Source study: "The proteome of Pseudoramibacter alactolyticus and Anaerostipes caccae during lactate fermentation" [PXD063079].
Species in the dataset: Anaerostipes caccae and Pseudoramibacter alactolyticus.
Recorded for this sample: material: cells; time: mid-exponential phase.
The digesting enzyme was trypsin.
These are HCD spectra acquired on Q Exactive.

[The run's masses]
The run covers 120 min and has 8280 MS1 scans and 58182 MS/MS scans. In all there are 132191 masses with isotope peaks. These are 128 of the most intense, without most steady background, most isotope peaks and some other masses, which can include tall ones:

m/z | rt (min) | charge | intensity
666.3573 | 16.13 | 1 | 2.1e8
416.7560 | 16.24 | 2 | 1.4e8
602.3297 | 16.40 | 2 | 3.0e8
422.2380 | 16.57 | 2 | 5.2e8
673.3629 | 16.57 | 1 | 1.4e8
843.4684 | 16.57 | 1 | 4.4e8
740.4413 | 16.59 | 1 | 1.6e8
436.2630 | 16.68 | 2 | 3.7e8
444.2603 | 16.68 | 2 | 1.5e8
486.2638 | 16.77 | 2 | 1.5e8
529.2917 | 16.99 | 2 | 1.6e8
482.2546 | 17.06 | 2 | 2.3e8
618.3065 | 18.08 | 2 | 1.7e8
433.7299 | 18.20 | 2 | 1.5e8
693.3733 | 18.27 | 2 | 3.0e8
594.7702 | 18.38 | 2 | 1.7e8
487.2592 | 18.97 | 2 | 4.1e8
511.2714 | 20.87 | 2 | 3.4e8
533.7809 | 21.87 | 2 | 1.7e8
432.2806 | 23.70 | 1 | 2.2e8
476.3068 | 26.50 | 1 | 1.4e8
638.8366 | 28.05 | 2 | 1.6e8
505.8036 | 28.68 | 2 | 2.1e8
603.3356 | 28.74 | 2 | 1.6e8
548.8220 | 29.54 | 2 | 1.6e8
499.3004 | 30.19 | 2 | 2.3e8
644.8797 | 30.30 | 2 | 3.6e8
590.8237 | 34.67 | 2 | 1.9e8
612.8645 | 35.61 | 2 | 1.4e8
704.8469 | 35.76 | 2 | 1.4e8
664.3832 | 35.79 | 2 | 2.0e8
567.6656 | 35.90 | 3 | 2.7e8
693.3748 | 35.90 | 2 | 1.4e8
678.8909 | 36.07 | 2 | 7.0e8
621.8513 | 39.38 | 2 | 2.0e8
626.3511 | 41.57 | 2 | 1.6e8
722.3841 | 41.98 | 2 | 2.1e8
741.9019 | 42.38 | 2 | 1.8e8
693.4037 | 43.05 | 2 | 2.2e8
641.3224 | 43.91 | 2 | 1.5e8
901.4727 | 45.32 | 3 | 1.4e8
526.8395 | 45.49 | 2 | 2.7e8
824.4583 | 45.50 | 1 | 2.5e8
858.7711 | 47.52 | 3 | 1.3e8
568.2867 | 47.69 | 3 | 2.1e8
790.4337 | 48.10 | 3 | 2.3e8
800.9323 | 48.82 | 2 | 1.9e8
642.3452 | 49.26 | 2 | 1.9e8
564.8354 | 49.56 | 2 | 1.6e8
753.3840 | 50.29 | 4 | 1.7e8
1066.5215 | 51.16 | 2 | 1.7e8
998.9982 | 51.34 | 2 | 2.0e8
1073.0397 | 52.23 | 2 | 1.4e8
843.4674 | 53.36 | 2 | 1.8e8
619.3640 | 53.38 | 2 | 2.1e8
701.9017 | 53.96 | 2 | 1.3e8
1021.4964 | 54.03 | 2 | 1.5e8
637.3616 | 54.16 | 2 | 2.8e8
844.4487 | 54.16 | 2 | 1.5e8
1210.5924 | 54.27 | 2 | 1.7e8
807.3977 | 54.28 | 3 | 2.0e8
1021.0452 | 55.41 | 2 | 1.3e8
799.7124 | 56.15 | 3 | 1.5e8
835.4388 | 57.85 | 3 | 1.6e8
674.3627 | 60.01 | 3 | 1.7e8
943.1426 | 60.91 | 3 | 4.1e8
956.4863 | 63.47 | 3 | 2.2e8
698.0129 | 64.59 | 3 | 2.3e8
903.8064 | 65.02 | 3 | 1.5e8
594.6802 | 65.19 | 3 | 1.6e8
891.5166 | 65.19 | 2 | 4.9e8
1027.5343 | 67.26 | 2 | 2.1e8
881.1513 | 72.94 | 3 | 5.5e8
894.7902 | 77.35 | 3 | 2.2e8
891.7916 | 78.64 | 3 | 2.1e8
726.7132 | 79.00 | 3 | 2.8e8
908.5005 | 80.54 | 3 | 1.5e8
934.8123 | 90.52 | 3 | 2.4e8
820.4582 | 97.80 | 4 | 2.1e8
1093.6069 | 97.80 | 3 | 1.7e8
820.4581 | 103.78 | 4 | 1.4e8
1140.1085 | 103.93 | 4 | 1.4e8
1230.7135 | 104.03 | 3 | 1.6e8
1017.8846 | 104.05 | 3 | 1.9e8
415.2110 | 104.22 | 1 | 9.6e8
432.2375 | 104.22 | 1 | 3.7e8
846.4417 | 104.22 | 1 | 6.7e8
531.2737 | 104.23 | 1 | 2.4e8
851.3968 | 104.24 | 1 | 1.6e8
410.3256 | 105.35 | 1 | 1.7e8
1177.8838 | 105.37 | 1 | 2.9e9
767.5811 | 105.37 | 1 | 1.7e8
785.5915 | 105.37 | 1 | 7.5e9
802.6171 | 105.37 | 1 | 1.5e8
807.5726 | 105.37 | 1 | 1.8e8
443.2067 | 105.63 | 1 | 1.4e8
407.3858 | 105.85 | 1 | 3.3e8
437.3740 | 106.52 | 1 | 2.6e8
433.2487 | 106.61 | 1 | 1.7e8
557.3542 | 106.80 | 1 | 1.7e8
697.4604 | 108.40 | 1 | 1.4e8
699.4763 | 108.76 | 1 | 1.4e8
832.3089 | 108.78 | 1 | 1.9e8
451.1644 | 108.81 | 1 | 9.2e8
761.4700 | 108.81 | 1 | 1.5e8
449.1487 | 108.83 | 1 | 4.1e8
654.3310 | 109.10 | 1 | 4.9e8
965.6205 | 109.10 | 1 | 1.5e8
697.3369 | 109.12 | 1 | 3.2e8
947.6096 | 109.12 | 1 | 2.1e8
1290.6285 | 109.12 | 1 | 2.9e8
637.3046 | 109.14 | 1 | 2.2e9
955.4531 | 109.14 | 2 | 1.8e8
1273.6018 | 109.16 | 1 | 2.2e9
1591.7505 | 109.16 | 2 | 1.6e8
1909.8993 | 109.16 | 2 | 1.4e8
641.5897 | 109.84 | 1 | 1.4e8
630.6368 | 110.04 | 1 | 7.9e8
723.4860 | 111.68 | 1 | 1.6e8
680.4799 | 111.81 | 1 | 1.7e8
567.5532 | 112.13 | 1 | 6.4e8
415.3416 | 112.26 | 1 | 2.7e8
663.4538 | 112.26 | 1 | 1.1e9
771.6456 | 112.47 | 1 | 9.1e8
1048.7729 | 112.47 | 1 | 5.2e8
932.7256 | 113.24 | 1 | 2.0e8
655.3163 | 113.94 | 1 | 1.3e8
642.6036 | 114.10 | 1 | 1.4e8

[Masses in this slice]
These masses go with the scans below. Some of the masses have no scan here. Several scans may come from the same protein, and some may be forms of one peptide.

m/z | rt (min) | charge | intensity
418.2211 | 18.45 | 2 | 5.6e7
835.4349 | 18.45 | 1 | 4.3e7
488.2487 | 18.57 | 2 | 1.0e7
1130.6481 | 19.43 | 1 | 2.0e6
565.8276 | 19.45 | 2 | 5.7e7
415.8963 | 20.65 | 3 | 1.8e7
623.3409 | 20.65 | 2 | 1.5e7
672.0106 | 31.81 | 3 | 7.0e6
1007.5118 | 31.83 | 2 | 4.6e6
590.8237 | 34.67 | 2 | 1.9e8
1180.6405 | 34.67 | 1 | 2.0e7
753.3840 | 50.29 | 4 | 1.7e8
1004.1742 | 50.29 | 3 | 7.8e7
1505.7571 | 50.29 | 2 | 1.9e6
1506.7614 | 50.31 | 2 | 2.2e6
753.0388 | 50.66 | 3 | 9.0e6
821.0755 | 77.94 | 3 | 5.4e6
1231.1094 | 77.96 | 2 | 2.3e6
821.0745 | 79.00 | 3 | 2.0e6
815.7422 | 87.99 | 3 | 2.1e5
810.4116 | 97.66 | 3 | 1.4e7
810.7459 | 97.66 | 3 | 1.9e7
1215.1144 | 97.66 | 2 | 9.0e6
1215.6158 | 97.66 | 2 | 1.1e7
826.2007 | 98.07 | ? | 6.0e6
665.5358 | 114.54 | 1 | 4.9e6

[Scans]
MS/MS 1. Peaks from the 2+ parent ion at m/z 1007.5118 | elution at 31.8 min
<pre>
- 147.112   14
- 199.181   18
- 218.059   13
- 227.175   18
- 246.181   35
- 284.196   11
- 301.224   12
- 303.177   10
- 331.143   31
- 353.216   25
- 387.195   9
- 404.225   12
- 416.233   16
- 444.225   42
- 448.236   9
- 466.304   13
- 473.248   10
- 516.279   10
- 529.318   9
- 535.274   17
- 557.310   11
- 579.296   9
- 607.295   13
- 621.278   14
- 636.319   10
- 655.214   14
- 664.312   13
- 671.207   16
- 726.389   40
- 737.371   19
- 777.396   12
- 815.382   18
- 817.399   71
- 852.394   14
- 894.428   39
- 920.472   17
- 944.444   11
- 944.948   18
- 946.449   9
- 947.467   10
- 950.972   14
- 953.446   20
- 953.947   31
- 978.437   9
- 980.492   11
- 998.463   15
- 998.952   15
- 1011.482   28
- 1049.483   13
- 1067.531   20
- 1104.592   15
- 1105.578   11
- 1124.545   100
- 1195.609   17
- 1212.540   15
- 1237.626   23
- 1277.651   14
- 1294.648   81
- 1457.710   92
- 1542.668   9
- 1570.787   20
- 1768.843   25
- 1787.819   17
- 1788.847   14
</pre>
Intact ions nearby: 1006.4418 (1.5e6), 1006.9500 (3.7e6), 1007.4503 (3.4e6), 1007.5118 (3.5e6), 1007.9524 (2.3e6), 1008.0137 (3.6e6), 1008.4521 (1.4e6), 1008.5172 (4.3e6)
Matches:
  ILGC(+57.02)IYGLGSKDTTSSDVK, probability 99%
From: Pyruvate:ferredoxin oxidoreductase (nifJ, E6MEU9)
Peaks accounted for: 1124.545 y11 | 1457.710 y14 | 1294.648 y13 | 444.225 b4 | 894.428 y17^2 | 246.181 y2 | 331.143 internal LGC(+57.02) | 1768.843 b17 | 1237.626 y12 | 1067.531 y10 | 1570.787 y15 | 737.371 y7 | 199.181 a2 | 227.175 b2 | 535.274 y5 | 1787.819 y17 | 416.233 a4 | 852.394 y8 | 1277.651 b12 | 147.112 y1 | 950.972 y18^2 | 218.059 internal GC(+57.02) | 777.396 b7 | 557.310 b5 | 284.196 b3 | 980.492 y9 | 636.319 y6 | 529.318 a5 | 448.236 y4

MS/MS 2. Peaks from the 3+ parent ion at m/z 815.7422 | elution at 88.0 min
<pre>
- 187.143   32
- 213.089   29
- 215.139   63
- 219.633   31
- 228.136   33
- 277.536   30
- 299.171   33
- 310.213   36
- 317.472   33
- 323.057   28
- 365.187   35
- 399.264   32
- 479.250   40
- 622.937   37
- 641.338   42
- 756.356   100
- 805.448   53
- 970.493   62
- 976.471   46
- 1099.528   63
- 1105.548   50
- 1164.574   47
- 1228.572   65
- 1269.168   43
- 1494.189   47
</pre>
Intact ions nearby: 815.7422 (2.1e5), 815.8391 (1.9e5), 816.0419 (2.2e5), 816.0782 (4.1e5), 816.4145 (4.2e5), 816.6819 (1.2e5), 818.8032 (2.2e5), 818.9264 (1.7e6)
Matches:
  ITIAMGSITDTIEETIDYLM(+15.99)AK, probability 90%
From: Pyruvate:ferredoxin oxidoreductase (nifJ, E6MEU9)
Peaks accounted for: 756.356 y6 | 1228.572 y10 | 215.139 b2 | 1099.528 y9 | 970.493 y8 | 805.448 y7-CH4SO | 1164.574 y10-CH4SO | 641.338 y5 | 310.213 b3-H2O | 365.187 y3 | 187.143 a2 | 399.264 b4

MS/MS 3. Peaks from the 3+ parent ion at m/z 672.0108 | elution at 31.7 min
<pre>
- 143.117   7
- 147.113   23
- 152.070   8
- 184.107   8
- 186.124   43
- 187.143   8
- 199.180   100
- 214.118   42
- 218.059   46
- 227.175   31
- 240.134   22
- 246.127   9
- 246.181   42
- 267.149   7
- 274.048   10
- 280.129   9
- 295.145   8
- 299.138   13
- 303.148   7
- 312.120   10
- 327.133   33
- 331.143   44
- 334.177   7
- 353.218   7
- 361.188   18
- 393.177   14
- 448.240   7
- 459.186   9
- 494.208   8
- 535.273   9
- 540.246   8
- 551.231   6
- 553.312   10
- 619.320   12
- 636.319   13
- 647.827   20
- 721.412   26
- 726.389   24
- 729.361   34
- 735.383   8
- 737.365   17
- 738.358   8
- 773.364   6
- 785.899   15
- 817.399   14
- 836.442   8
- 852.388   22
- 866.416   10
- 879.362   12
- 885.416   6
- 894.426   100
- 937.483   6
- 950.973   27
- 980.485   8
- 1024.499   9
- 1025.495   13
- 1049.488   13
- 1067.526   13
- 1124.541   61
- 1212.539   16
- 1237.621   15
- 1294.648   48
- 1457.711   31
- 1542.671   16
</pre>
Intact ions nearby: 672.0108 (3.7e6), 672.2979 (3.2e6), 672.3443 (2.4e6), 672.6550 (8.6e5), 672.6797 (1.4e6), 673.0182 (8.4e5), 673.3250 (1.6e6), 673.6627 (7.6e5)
The same neutral mass as scan 1, at another charge and at about the same time. Recurring here: scan 1's y9, y10, y11, y12, y13, y14, y17^2 and y18^2.
Matches:
  ILGC(+57.02)IYGLGSKDTTSSDVK, probability 99%
From: Pyruvate:ferredoxin oxidoreductase (nifJ, E6MEU9)
Peaks accounted for: 199.180 a2 | 894.426 y17^2 | 1124.541 y11 | 1294.648 y13 | 218.059 internal GC(+57.02) | 331.143 internal LGC(+57.02) | 246.181 y2 | 729.361 y14^2 | 227.175 b2 | 1457.711 y14 | 950.973 y18^2 | 147.113 y1 | 852.388 y8 | 647.827 y13^2 | 737.365 y7 | 1237.621 y12 | 785.899 y15^2 | 1067.526 y10 | 636.319 y6 | 619.320 y12^2 | 535.273 y5 | 494.208 internal GC(+57.02)IY | 980.485 y9 | 334.177 internal IYG | 448.240 y4 | 885.416 y17-H2O^2

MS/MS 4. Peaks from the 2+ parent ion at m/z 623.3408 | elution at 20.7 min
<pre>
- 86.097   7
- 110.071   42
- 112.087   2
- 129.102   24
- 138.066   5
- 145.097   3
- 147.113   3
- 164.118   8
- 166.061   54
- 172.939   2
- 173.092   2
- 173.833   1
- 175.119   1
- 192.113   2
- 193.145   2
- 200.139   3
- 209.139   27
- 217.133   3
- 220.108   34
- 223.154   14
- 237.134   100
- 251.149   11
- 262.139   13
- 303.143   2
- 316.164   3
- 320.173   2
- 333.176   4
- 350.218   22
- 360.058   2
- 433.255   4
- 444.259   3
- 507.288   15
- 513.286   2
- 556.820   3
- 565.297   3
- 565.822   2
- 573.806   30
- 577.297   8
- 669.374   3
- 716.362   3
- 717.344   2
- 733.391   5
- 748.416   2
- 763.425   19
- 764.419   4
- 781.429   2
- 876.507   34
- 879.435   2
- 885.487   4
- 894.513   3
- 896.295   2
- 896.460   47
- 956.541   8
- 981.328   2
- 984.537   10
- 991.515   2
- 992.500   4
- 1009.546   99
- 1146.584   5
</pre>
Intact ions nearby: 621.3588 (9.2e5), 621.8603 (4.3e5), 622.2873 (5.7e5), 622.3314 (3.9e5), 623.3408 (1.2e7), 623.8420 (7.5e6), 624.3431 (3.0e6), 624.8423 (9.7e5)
Matches:
  VHLYRPFAKD, probability 99%
From: Pyruvate:ferredoxin oxidoreductase (nifJ, E6MEU9)
Peaks accounted for: 237.134 b2 | 1009.546 y8 | 896.460 y7 | 110.071 immonium H | 573.806 y9^2 | 209.139 a2 | 350.218 b3 | 223.154 internal HL-CO | 262.139 y2 | 251.149 internal HL | 984.537 b8 | 956.541 a8 | 577.297 y5 | 86.097 immonium L/I | 733.391 y6 | 333.176 y3 | 433.255 internal LYR | 444.259 internal PFAK | 200.139 internal AK | 565.297 y9-NH3^2 | 556.820 b9^2 | 316.164 internal PFA | 320.173 internal YR | 513.286 b4 | 879.435 y7-NH3 | 748.416 b6-H2O | 112.087 immonium R-NH3

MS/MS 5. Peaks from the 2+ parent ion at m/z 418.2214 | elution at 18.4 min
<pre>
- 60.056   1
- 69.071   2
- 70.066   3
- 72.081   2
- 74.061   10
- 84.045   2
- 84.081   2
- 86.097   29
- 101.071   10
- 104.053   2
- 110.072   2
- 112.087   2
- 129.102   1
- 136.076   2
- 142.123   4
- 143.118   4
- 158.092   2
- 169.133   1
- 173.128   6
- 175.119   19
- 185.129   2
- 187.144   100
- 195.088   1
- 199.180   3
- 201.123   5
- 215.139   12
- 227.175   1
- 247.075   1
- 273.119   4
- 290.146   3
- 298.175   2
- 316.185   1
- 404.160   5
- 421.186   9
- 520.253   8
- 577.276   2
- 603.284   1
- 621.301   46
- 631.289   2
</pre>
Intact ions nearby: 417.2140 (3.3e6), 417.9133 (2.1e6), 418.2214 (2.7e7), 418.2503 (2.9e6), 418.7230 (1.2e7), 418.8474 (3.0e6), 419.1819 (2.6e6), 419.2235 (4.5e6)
Matches:
  TITVMDR, probability 99%
From: Pyruvate:ferredoxin oxidoreductase (nifJ, E6MEU9)
Peaks accounted for: 187.144 a2 | 621.301 y5 | 86.097 immonium L/I | 175.119 y1 | 215.139 b2 | 74.061 a1 | 421.186 y3 | 520.253 y4 | 173.128 internal TV-CO | 201.123 internal TV | 404.160 y3-NH3 | 273.119 y2-NH3 | 290.146 y2 | 298.175 b3-H2O | 158.092 y1-NH3 | 112.087 immonium R-NH3 | 104.053 immonium M | 72.081 immonium V | 316.185 b3 | 247.075 internal MD

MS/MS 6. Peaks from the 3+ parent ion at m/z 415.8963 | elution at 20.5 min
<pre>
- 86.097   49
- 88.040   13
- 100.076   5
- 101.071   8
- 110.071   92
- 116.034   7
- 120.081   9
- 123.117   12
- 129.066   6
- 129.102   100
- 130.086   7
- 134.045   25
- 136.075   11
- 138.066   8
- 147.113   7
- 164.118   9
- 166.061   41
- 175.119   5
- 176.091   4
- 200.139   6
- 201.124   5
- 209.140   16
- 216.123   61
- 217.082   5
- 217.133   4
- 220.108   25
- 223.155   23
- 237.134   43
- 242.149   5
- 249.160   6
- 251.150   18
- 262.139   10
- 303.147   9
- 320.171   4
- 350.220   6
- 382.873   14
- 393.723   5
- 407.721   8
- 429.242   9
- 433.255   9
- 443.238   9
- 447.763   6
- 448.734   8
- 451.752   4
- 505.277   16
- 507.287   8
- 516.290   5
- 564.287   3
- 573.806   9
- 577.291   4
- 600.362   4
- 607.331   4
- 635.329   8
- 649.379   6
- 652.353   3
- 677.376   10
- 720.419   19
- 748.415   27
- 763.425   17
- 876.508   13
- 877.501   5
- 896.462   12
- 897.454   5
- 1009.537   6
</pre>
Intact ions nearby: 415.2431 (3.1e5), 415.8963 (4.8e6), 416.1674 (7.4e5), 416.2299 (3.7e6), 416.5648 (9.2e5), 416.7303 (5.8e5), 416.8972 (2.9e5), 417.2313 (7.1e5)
Same neutral mass as scan 4, at another charge and at about the same time. Shared peaks include that scan's b2, b3, y2, y7, y8 and y9^2.
Matches:
  VHLYRPFAKD, probability 99%
From: Pyruvate:ferredoxin oxidoreductase (nifJ, E6MEU9)
Peaks accounted for: 110.071 immonium H | 86.097 immonium L/I | 237.134 b2 | 134.045 y1 | 505.277 y8^2 | 209.140 a2 | 382.873 y9^3 | 88.040 immonium D | 896.462 y7 | 136.075 immonium Y | 262.139 y2 | 120.081 immonium F | 433.255 internal LYR | 573.806 y9^2 | 448.734 y7^2 | 116.034 y1-H2O | 350.220 b3 | 1009.537 y8 | 652.353 b5-NH3

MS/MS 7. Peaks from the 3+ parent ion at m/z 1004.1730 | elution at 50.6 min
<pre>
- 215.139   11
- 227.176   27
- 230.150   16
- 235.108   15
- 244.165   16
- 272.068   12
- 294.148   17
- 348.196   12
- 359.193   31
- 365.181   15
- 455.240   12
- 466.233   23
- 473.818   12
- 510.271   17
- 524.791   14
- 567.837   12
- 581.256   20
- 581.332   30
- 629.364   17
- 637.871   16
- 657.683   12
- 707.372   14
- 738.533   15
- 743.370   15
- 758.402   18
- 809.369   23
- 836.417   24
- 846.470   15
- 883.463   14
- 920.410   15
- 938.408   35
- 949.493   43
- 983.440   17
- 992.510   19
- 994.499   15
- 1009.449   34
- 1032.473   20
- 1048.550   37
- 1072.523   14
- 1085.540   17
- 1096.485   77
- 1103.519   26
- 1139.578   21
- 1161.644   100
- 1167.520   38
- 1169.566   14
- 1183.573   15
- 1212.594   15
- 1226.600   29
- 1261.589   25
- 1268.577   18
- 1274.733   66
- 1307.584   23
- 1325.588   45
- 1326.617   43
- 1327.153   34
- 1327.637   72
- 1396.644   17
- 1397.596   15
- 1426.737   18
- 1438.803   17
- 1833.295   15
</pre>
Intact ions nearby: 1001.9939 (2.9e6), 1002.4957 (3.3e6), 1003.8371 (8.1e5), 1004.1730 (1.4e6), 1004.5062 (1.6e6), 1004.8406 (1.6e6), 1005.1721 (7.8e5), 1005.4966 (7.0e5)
Matches:
  TKEPGALGNPLYEDVVTSFYAEKEQPK, probability 90%
From: Pyruvate:ferredoxin oxidoreductase (nifJ, E6MEU9)
Peaks accounted for: 1327.637 y11 | 359.193 b3 | 1226.600 y10 | 1139.578 y9 | 992.510 y8 | 758.402 y6 | 1426.737 y12 | 629.364 y5 | 244.165 y2 | 230.150 b2 | 743.370 b14^2

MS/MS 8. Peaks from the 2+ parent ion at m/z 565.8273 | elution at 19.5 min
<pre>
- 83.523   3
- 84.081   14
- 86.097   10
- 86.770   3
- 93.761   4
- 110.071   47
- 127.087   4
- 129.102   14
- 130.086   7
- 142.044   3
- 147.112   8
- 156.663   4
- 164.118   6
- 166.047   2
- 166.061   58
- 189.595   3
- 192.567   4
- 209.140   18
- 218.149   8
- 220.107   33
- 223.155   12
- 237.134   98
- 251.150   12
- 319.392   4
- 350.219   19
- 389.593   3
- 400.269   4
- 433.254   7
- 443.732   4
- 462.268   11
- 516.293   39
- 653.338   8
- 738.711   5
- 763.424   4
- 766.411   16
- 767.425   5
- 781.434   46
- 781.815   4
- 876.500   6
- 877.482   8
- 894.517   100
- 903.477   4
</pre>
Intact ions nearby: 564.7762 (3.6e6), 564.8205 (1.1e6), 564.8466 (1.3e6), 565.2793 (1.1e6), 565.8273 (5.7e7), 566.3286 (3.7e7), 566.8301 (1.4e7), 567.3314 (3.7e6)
Relative to scan 4, this peptide measures about 115.03 Da lighter. The peaks in common include scan 4's b2 and b3. Moved by the same mass: scan 4's y2 to 147.112 (y1 here), y3 to 218.149 (y2 here), y5 to 462.268 (y4 here), y7 to 781.434 (y6 here), y8 to 894.517 (y7 here).
Matches:
  VHLYRPFAK, probability 99%
From: Pyruvate:ferredoxin oxidoreductase (nifJ, E6MEU9)
Peaks accounted for: 894.517 y7 | 237.134 b2 | 110.071 immonium H | 781.434 y6 | 516.293 y8^2 | 350.219 b3 | 209.140 a2 | 129.102 y1-H2O | 84.081 immonium K-NH3 | 251.150 internal HL | 223.155 internal HL-CO | 462.268 y4 | 86.097 immonium L/I | 147.112 y1 | 218.149 y2 | 433.254 internal LYR | 130.086 y1-NH3

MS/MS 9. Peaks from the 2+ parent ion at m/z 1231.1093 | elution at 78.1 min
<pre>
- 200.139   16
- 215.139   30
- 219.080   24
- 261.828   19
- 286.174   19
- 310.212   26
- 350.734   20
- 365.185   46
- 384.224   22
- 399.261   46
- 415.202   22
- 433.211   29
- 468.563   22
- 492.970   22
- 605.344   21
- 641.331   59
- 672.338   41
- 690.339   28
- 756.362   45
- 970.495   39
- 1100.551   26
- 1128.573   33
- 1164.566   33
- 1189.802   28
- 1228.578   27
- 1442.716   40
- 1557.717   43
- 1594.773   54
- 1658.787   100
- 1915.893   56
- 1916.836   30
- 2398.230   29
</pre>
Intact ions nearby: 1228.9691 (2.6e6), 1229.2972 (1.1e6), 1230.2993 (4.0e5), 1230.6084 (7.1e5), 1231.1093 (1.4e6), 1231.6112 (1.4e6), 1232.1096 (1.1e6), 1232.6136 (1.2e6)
Against scan 2, this peptide measures about 16.00 Da heavier. Recurring here: scan 2's b2, b4, y3, y5, y6, y8 and y10.
Matches:
  ITIAM(+15.99)GSITDTIEETIDYLM(+15.99)AK, probability 99%
From: Pyruvate:ferredoxin oxidoreductase (nifJ, E6MEU9)
Peaks accounted for: 1658.787 y14 | 641.331 y5 | 1915.893 y17 | 399.261 b4 | 365.185 y3 | 756.362 y6 | 1557.717 y13 | 672.338 b7-H2O | 1442.716 y12 | 970.495 y8 | 215.139 b2 | 433.211 internal TIAM(+15.99) | 690.339 b7 | 1228.578 y10 | 310.212 b3-H2O | 219.080 internal AM(+15.99) | 286.174 internal TIA | 200.139 y2-H2O

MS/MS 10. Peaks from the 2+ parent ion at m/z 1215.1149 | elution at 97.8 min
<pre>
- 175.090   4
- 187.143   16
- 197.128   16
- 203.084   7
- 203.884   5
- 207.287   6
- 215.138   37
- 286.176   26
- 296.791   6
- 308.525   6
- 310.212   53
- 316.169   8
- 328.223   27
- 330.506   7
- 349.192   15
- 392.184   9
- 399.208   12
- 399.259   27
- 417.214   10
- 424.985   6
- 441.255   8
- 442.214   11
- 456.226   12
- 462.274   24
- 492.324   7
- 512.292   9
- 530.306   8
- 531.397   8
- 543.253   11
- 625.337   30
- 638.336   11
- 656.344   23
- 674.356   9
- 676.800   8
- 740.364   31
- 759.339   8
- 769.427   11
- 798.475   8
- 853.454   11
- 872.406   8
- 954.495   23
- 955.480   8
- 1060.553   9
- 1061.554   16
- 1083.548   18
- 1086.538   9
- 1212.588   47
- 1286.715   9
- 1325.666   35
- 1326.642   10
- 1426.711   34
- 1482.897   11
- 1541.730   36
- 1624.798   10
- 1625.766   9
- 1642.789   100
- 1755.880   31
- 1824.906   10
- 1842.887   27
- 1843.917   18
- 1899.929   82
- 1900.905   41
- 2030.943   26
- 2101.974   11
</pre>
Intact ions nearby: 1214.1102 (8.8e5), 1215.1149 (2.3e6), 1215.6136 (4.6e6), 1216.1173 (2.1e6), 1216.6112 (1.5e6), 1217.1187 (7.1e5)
Relative to scan 2, the neutral mass is about 15.99 Da lighter. Shared peaks include that scan's b2 and b4. Moved by the same mass: that scan's y3 to 349.192, y5 to 625.337, y6 to 740.364, y8 to 954.495, y9 to 1083.548.
Matches:
  ITIAMGSITDTIEETIDYLMAK, probability 99%
From: Pyruvate:ferredoxin oxidoreductase (nifJ, E6MEU9)
Peaks accounted for: 1642.789 y14 | 1899.929 y17 | 310.212 b3-H2O | 1212.588 y10 | 215.138 b2 | 1541.730 y13 | 1325.666 y11 | 1426.711 y12 | 1755.880 y15 | 740.364 y6 | 625.337 y5 | 399.259 b4 | 1842.887 y16 | 328.223 b3 | 2030.943 y18 | 286.176 internal TIA | 462.274 y4 | 656.344 b7-H2O | 954.495 y8 | 1083.548 y9 | 197.128 b2-H2O | 187.143 a2 | 349.192 y3 | 2101.974 y19 | 769.427 b8-H2O | 853.454 y7 | 1624.798 y14-H2O | 417.214 internal TIAM | 1824.906 y16-H2O | 1625.766 y14-NH3 | 392.184 internal IDY | 674.356 b7 | 512.292 b5-H2O | 1086.538 b11-H2O | 530.306 b5 | 316.169 internal IAM | 203.084 internal AM | 175.090 internal AM-CO

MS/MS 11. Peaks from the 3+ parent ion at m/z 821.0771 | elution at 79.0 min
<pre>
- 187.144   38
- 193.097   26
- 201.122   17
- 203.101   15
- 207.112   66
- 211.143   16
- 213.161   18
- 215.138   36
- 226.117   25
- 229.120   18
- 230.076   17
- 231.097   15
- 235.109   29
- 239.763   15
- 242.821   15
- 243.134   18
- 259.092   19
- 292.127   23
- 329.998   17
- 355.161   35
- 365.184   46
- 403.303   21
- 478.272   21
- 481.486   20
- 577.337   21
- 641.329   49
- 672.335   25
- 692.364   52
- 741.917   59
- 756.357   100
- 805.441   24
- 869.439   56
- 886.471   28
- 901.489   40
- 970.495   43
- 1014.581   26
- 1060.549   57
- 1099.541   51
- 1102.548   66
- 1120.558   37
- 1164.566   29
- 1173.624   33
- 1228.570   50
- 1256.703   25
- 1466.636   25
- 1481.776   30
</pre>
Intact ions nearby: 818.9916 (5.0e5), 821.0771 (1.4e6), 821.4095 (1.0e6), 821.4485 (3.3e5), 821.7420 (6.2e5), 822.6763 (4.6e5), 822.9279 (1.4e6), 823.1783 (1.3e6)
The same neutral mass as scan 9, in a different charge state. The peaks in common include that scan's b2, y3, y5, y6, y8 and y10.
Matches:
  ITIAM(+15.99)GSITDTIEETIDYLM(+15.99)AK, probability 90%
From: Pyruvate:ferredoxin oxidoreductase (nifJ, E6MEU9)
Peaks accounted for: 756.357 y6 | 1102.548 b11-H2O | 869.439 y7 | 692.364 y6-CH4SO | 1099.541 y9 | 1228.570 y10 | 641.329 y5 | 365.184 y3 | 970.495 y8 | 187.144 a2 | 1120.558 b11 | 215.138 b2 | 886.471 b9-H2O | 672.335 b7-H2O | 805.441 y7-CH4SO | 478.272 y4 | 577.337 y5-CH4SO | 259.092 internal EE | 229.120 internal ID | 243.134 internal IE | 201.122 y2-NH3 | 203.101 internal ET-CO | 231.097 internal ET

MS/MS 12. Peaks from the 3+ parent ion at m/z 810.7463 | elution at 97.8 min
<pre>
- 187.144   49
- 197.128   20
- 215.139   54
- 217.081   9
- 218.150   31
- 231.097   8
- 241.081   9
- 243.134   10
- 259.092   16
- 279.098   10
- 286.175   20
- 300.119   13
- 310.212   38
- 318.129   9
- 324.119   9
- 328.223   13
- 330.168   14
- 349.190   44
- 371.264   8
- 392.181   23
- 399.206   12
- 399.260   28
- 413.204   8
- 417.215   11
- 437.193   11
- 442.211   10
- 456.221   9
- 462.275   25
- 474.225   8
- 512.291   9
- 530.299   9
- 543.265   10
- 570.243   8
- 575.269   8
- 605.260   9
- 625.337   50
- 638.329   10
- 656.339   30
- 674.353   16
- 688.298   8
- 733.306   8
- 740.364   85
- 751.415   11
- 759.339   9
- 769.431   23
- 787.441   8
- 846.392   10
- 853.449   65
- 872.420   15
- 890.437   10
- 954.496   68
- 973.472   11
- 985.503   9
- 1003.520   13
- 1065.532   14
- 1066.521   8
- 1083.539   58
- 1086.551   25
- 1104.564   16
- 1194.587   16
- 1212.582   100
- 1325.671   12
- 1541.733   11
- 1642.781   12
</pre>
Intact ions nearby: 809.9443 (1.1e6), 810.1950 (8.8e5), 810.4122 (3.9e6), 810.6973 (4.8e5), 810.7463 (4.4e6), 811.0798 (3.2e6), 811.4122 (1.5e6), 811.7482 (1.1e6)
Matches:
  ITIAMGSITDTIEETIDYLMAK isolated at M+1, probability 99%
From: Pyruvate:ferredoxin oxidoreductase (nifJ, E6MEU9)
Peaks accounted for: 1212.582 y10 | 740.364 y6 | 954.496 y8 | 853.449 y7 | 1083.539 y9 | 215.139 b2 | 625.337 y5 | 187.144 a2 | 349.190 y3 | 310.212 b3-H2O | 218.150 y2 | 656.339 b7-H2O | 399.260 b4 | 462.275 y4 | 1086.551 b11-H2O | 392.181 internal IDY | 769.431 b8-H2O | 197.128 b2-H2O | 286.175 internal TIA | 1104.564 b11 | 259.092 internal EE | 674.353 b7 | 330.168 internal ITD | 1065.532 y9-H2O | 1003.520 b10 | 300.119 internal TDT-H2O | 328.223 b3 | 1642.781 y14 | 1325.671 y11 | 1541.733 y13 | 417.215 internal TIAM | 243.134 internal IE | 279.098 internal DY | 512.291 b5-H2O | 217.081 internal TD | 241.081 internal EE-H2O | 530.299 b5 | 318.129 internal TDT | 985.503 b10-H2O | 787.441 b8 | 371.264 a4 | 231.097 internal ET | 1066.521 y9-NH3

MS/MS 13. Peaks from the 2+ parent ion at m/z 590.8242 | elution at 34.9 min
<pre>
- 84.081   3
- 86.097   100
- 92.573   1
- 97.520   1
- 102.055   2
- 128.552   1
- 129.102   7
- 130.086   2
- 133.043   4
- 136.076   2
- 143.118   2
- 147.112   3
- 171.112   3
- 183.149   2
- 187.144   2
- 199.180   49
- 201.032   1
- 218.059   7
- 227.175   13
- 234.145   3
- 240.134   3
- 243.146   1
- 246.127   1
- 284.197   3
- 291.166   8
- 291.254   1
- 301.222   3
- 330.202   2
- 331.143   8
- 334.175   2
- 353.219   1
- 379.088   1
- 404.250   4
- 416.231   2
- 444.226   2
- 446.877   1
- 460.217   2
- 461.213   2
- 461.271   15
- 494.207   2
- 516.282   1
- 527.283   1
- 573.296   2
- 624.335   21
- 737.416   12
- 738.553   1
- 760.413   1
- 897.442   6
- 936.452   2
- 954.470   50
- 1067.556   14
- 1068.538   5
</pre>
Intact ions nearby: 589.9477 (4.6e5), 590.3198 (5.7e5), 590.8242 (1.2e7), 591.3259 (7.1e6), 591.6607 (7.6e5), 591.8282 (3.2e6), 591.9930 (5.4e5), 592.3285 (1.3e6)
Relative to scan 1, this peptide measures about 833.38 Da lighter. Recurring here: that scan's b2, b3, b4 and y1. Shifted by that mass: scan 1's y11 to 291.166 (y3 here), y12 to 404.250 (y4 here), y13 to 461.271 (y5 here), y14 to 624.335 (y6 here), y15 to 737.416 (y7 here).
Matches:
  ILGC(+57.02)IYGLGSK, probability 99%
From: Pyruvate:ferredoxin oxidoreductase (nifJ, E6MEU9)
Peaks accounted for: 86.097 immonium L/I | 954.470 y9 | 199.180 a2 | 624.335 y6 | 461.271 y5 | 1067.556 y10 | 227.175 b2 | 737.416 y7 | 331.143 internal LGC(+57.02) | 291.166 y3 | 129.102 y1-H2O | 218.059 internal GC(+57.02) | 897.442 y8 | 404.250 y4 | 133.043 immonium C(cam) | 147.112 y1 | 84.081 immonium K-NH3 | 284.197 b3 | 171.112 internal LG | 234.145 y2 | 136.076 immonium Y | 936.452 y9-H2O | 494.207 internal GC(+57.02)IY | 334.175 internal IYG | 130.086 y1-NH3 | 143.118 internal LG-CO | 416.231 a4 | 444.226 b4

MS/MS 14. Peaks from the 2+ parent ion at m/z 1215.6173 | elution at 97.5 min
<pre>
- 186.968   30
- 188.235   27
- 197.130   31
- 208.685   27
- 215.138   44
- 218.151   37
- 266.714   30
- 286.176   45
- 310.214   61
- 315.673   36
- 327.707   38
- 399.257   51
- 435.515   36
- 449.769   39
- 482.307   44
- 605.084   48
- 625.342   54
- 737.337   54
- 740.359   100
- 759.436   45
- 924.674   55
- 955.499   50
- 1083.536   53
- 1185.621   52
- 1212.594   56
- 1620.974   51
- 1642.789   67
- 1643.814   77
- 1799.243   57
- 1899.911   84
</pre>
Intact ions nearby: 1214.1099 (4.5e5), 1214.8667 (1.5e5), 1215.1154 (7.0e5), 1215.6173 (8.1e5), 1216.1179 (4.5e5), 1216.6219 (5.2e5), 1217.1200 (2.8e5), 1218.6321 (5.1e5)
Matches:
  ITIAMGSITDTIEETIDYLMAK isolated at M+1, probability 90%
From: Pyruvate:ferredoxin oxidoreductase (nifJ, E6MEU9)
Peaks accounted for: 740.359 y6 | 1899.911 y17 | 1642.789 y14 | 310.214 b3-H2O | 1212.594 y10 | 625.342 y5 | 1083.536 y9 | 399.257 b4 | 286.176 internal TIA | 215.138 b2 | 218.151 y2 | 197.130 b2-H2O

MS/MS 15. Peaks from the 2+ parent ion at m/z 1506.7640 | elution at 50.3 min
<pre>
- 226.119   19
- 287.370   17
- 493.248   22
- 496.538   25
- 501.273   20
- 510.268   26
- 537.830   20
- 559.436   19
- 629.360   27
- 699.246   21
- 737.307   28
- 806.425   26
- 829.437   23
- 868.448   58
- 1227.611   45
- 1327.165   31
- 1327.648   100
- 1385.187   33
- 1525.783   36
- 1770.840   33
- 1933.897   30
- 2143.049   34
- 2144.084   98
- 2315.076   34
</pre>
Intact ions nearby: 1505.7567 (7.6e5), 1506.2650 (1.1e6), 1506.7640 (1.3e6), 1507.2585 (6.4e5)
Matches:
  TKEPGALGNPLYEDVVTSFYAEKEQPK isolated at M+2, probability 60%
From: Pyruvate:ferredoxin oxidoreductase (nifJ, E6MEU9), if the peptide is right
Peaks accounted for: 1327.648 y11 | 868.448 b9 | 1525.783 y13 | 2143.049 y18 | 629.360 y5 | 510.268 internal PGALGN | 829.437 y7 | 226.119 internal PGA

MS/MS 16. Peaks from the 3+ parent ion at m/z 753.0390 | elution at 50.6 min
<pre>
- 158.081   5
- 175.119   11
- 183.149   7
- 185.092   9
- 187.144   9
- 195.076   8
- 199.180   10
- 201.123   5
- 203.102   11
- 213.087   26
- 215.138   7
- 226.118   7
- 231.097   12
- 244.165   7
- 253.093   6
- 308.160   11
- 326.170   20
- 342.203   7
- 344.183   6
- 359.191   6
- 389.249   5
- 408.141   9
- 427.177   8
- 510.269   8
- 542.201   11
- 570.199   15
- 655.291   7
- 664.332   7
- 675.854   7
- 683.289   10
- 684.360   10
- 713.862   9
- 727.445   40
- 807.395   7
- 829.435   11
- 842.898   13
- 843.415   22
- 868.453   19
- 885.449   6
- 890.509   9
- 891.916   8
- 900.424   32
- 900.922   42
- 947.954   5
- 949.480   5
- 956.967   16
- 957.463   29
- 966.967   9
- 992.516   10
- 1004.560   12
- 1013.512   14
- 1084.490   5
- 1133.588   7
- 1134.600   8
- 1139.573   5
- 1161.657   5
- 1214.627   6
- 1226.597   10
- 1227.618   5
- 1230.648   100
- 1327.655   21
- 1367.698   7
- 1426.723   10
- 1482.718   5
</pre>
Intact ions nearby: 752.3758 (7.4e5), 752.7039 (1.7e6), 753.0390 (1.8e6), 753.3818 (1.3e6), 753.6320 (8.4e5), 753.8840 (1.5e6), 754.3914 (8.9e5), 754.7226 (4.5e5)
Relative to scan 7, this peptide measures about 753.40 Da lighter. Recurring here: scan 7's y2, y8, y9, y10, y11 and y12.
Matches:
  NPLYEDVVTSFYAEKEQPK, probability 99%
From: Pyruvate:ferredoxin oxidoreductase (nifJ, E6MEU9)
Peaks accounted for: 1327.655 y11 | 829.435 y7 | 308.160 b3-NH3 | 992.516 y8 | 1426.723 y12 | 1226.597 y10 | 966.967 y16^2 | 713.862 y12^2 | 195.076 b2-NH3 | 664.332 y11^2 | 244.165 y2 | 1139.573 y9

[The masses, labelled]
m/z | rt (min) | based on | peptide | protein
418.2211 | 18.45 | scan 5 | TITVMDR | nifJ
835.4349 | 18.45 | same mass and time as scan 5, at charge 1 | TITVMDR | nifJ
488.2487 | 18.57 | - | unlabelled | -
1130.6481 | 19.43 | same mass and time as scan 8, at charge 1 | VHLYRPFAK | nifJ
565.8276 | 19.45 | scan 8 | VHLYRPFAK | nifJ
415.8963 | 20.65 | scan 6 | VHLYRPFAKD | nifJ
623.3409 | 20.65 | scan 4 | VHLYRPFAKD | nifJ
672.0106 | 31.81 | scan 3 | ILGC(+57.02)IYGLGSKDTTSSDVK | nifJ
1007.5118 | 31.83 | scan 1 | ILGC(+57.02)IYGLGSKDTTSSDVK | nifJ
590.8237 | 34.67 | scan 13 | ILGC(+57.02)IYGLGSK | nifJ
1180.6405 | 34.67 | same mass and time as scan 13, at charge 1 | ILGC(+57.02)IYGLGSK | nifJ
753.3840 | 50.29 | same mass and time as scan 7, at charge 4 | TKEPGALGNPLYEDVVTSFYAEKEQPK | nifJ
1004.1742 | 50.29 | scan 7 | TKEPGALGNPLYEDVVTSFYAEKEQPK | nifJ
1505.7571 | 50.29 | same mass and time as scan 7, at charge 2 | TKEPGALGNPLYEDVVTSFYAEKEQPK | nifJ
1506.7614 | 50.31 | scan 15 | TKEPGALGNPLYEDVVTSFYAEKEQPK isolated at M+2 (uncertain) | nifJ, if the peptide is right
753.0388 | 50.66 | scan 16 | NPLYEDVVTSFYAEKEQPK | nifJ
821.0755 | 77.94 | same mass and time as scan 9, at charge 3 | ITIAM(+15.99)GSITDTIEETIDYLM(+15.99)AK | nifJ
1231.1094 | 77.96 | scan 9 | ITIAM(+15.99)GSITDTIEETIDYLM(+15.99)AK | nifJ
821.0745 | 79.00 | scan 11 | ITIAM(+15.99)GSITDTIEETIDYLM(+15.99)AK | nifJ
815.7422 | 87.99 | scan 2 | ITIAMGSITDTIEETIDYLM(+15.99)AK | nifJ
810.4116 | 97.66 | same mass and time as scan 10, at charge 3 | ITIAMGSITDTIEETIDYLMAK | nifJ
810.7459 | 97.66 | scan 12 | ITIAMGSITDTIEETIDYLMAK isolated at M+1 | nifJ
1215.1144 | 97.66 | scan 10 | ITIAMGSITDTIEETIDYLMAK | nifJ
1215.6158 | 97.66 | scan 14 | ITIAMGSITDTIEETIDYLMAK isolated at M+1 | nifJ
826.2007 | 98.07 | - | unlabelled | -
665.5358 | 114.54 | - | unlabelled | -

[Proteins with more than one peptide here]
- Scans 1, 2, 3, 4, 5, 6, 7, 8, 9, 10, 11, 12, 13, 14 and 16: 8 peptides of Pyruvate:ferredoxin oxidoreductase (nifJ, E6MEU9). These scans cover residues 277-298, 307-316 and 328-380 of its 1175 residues. Scan 15 may belong here too.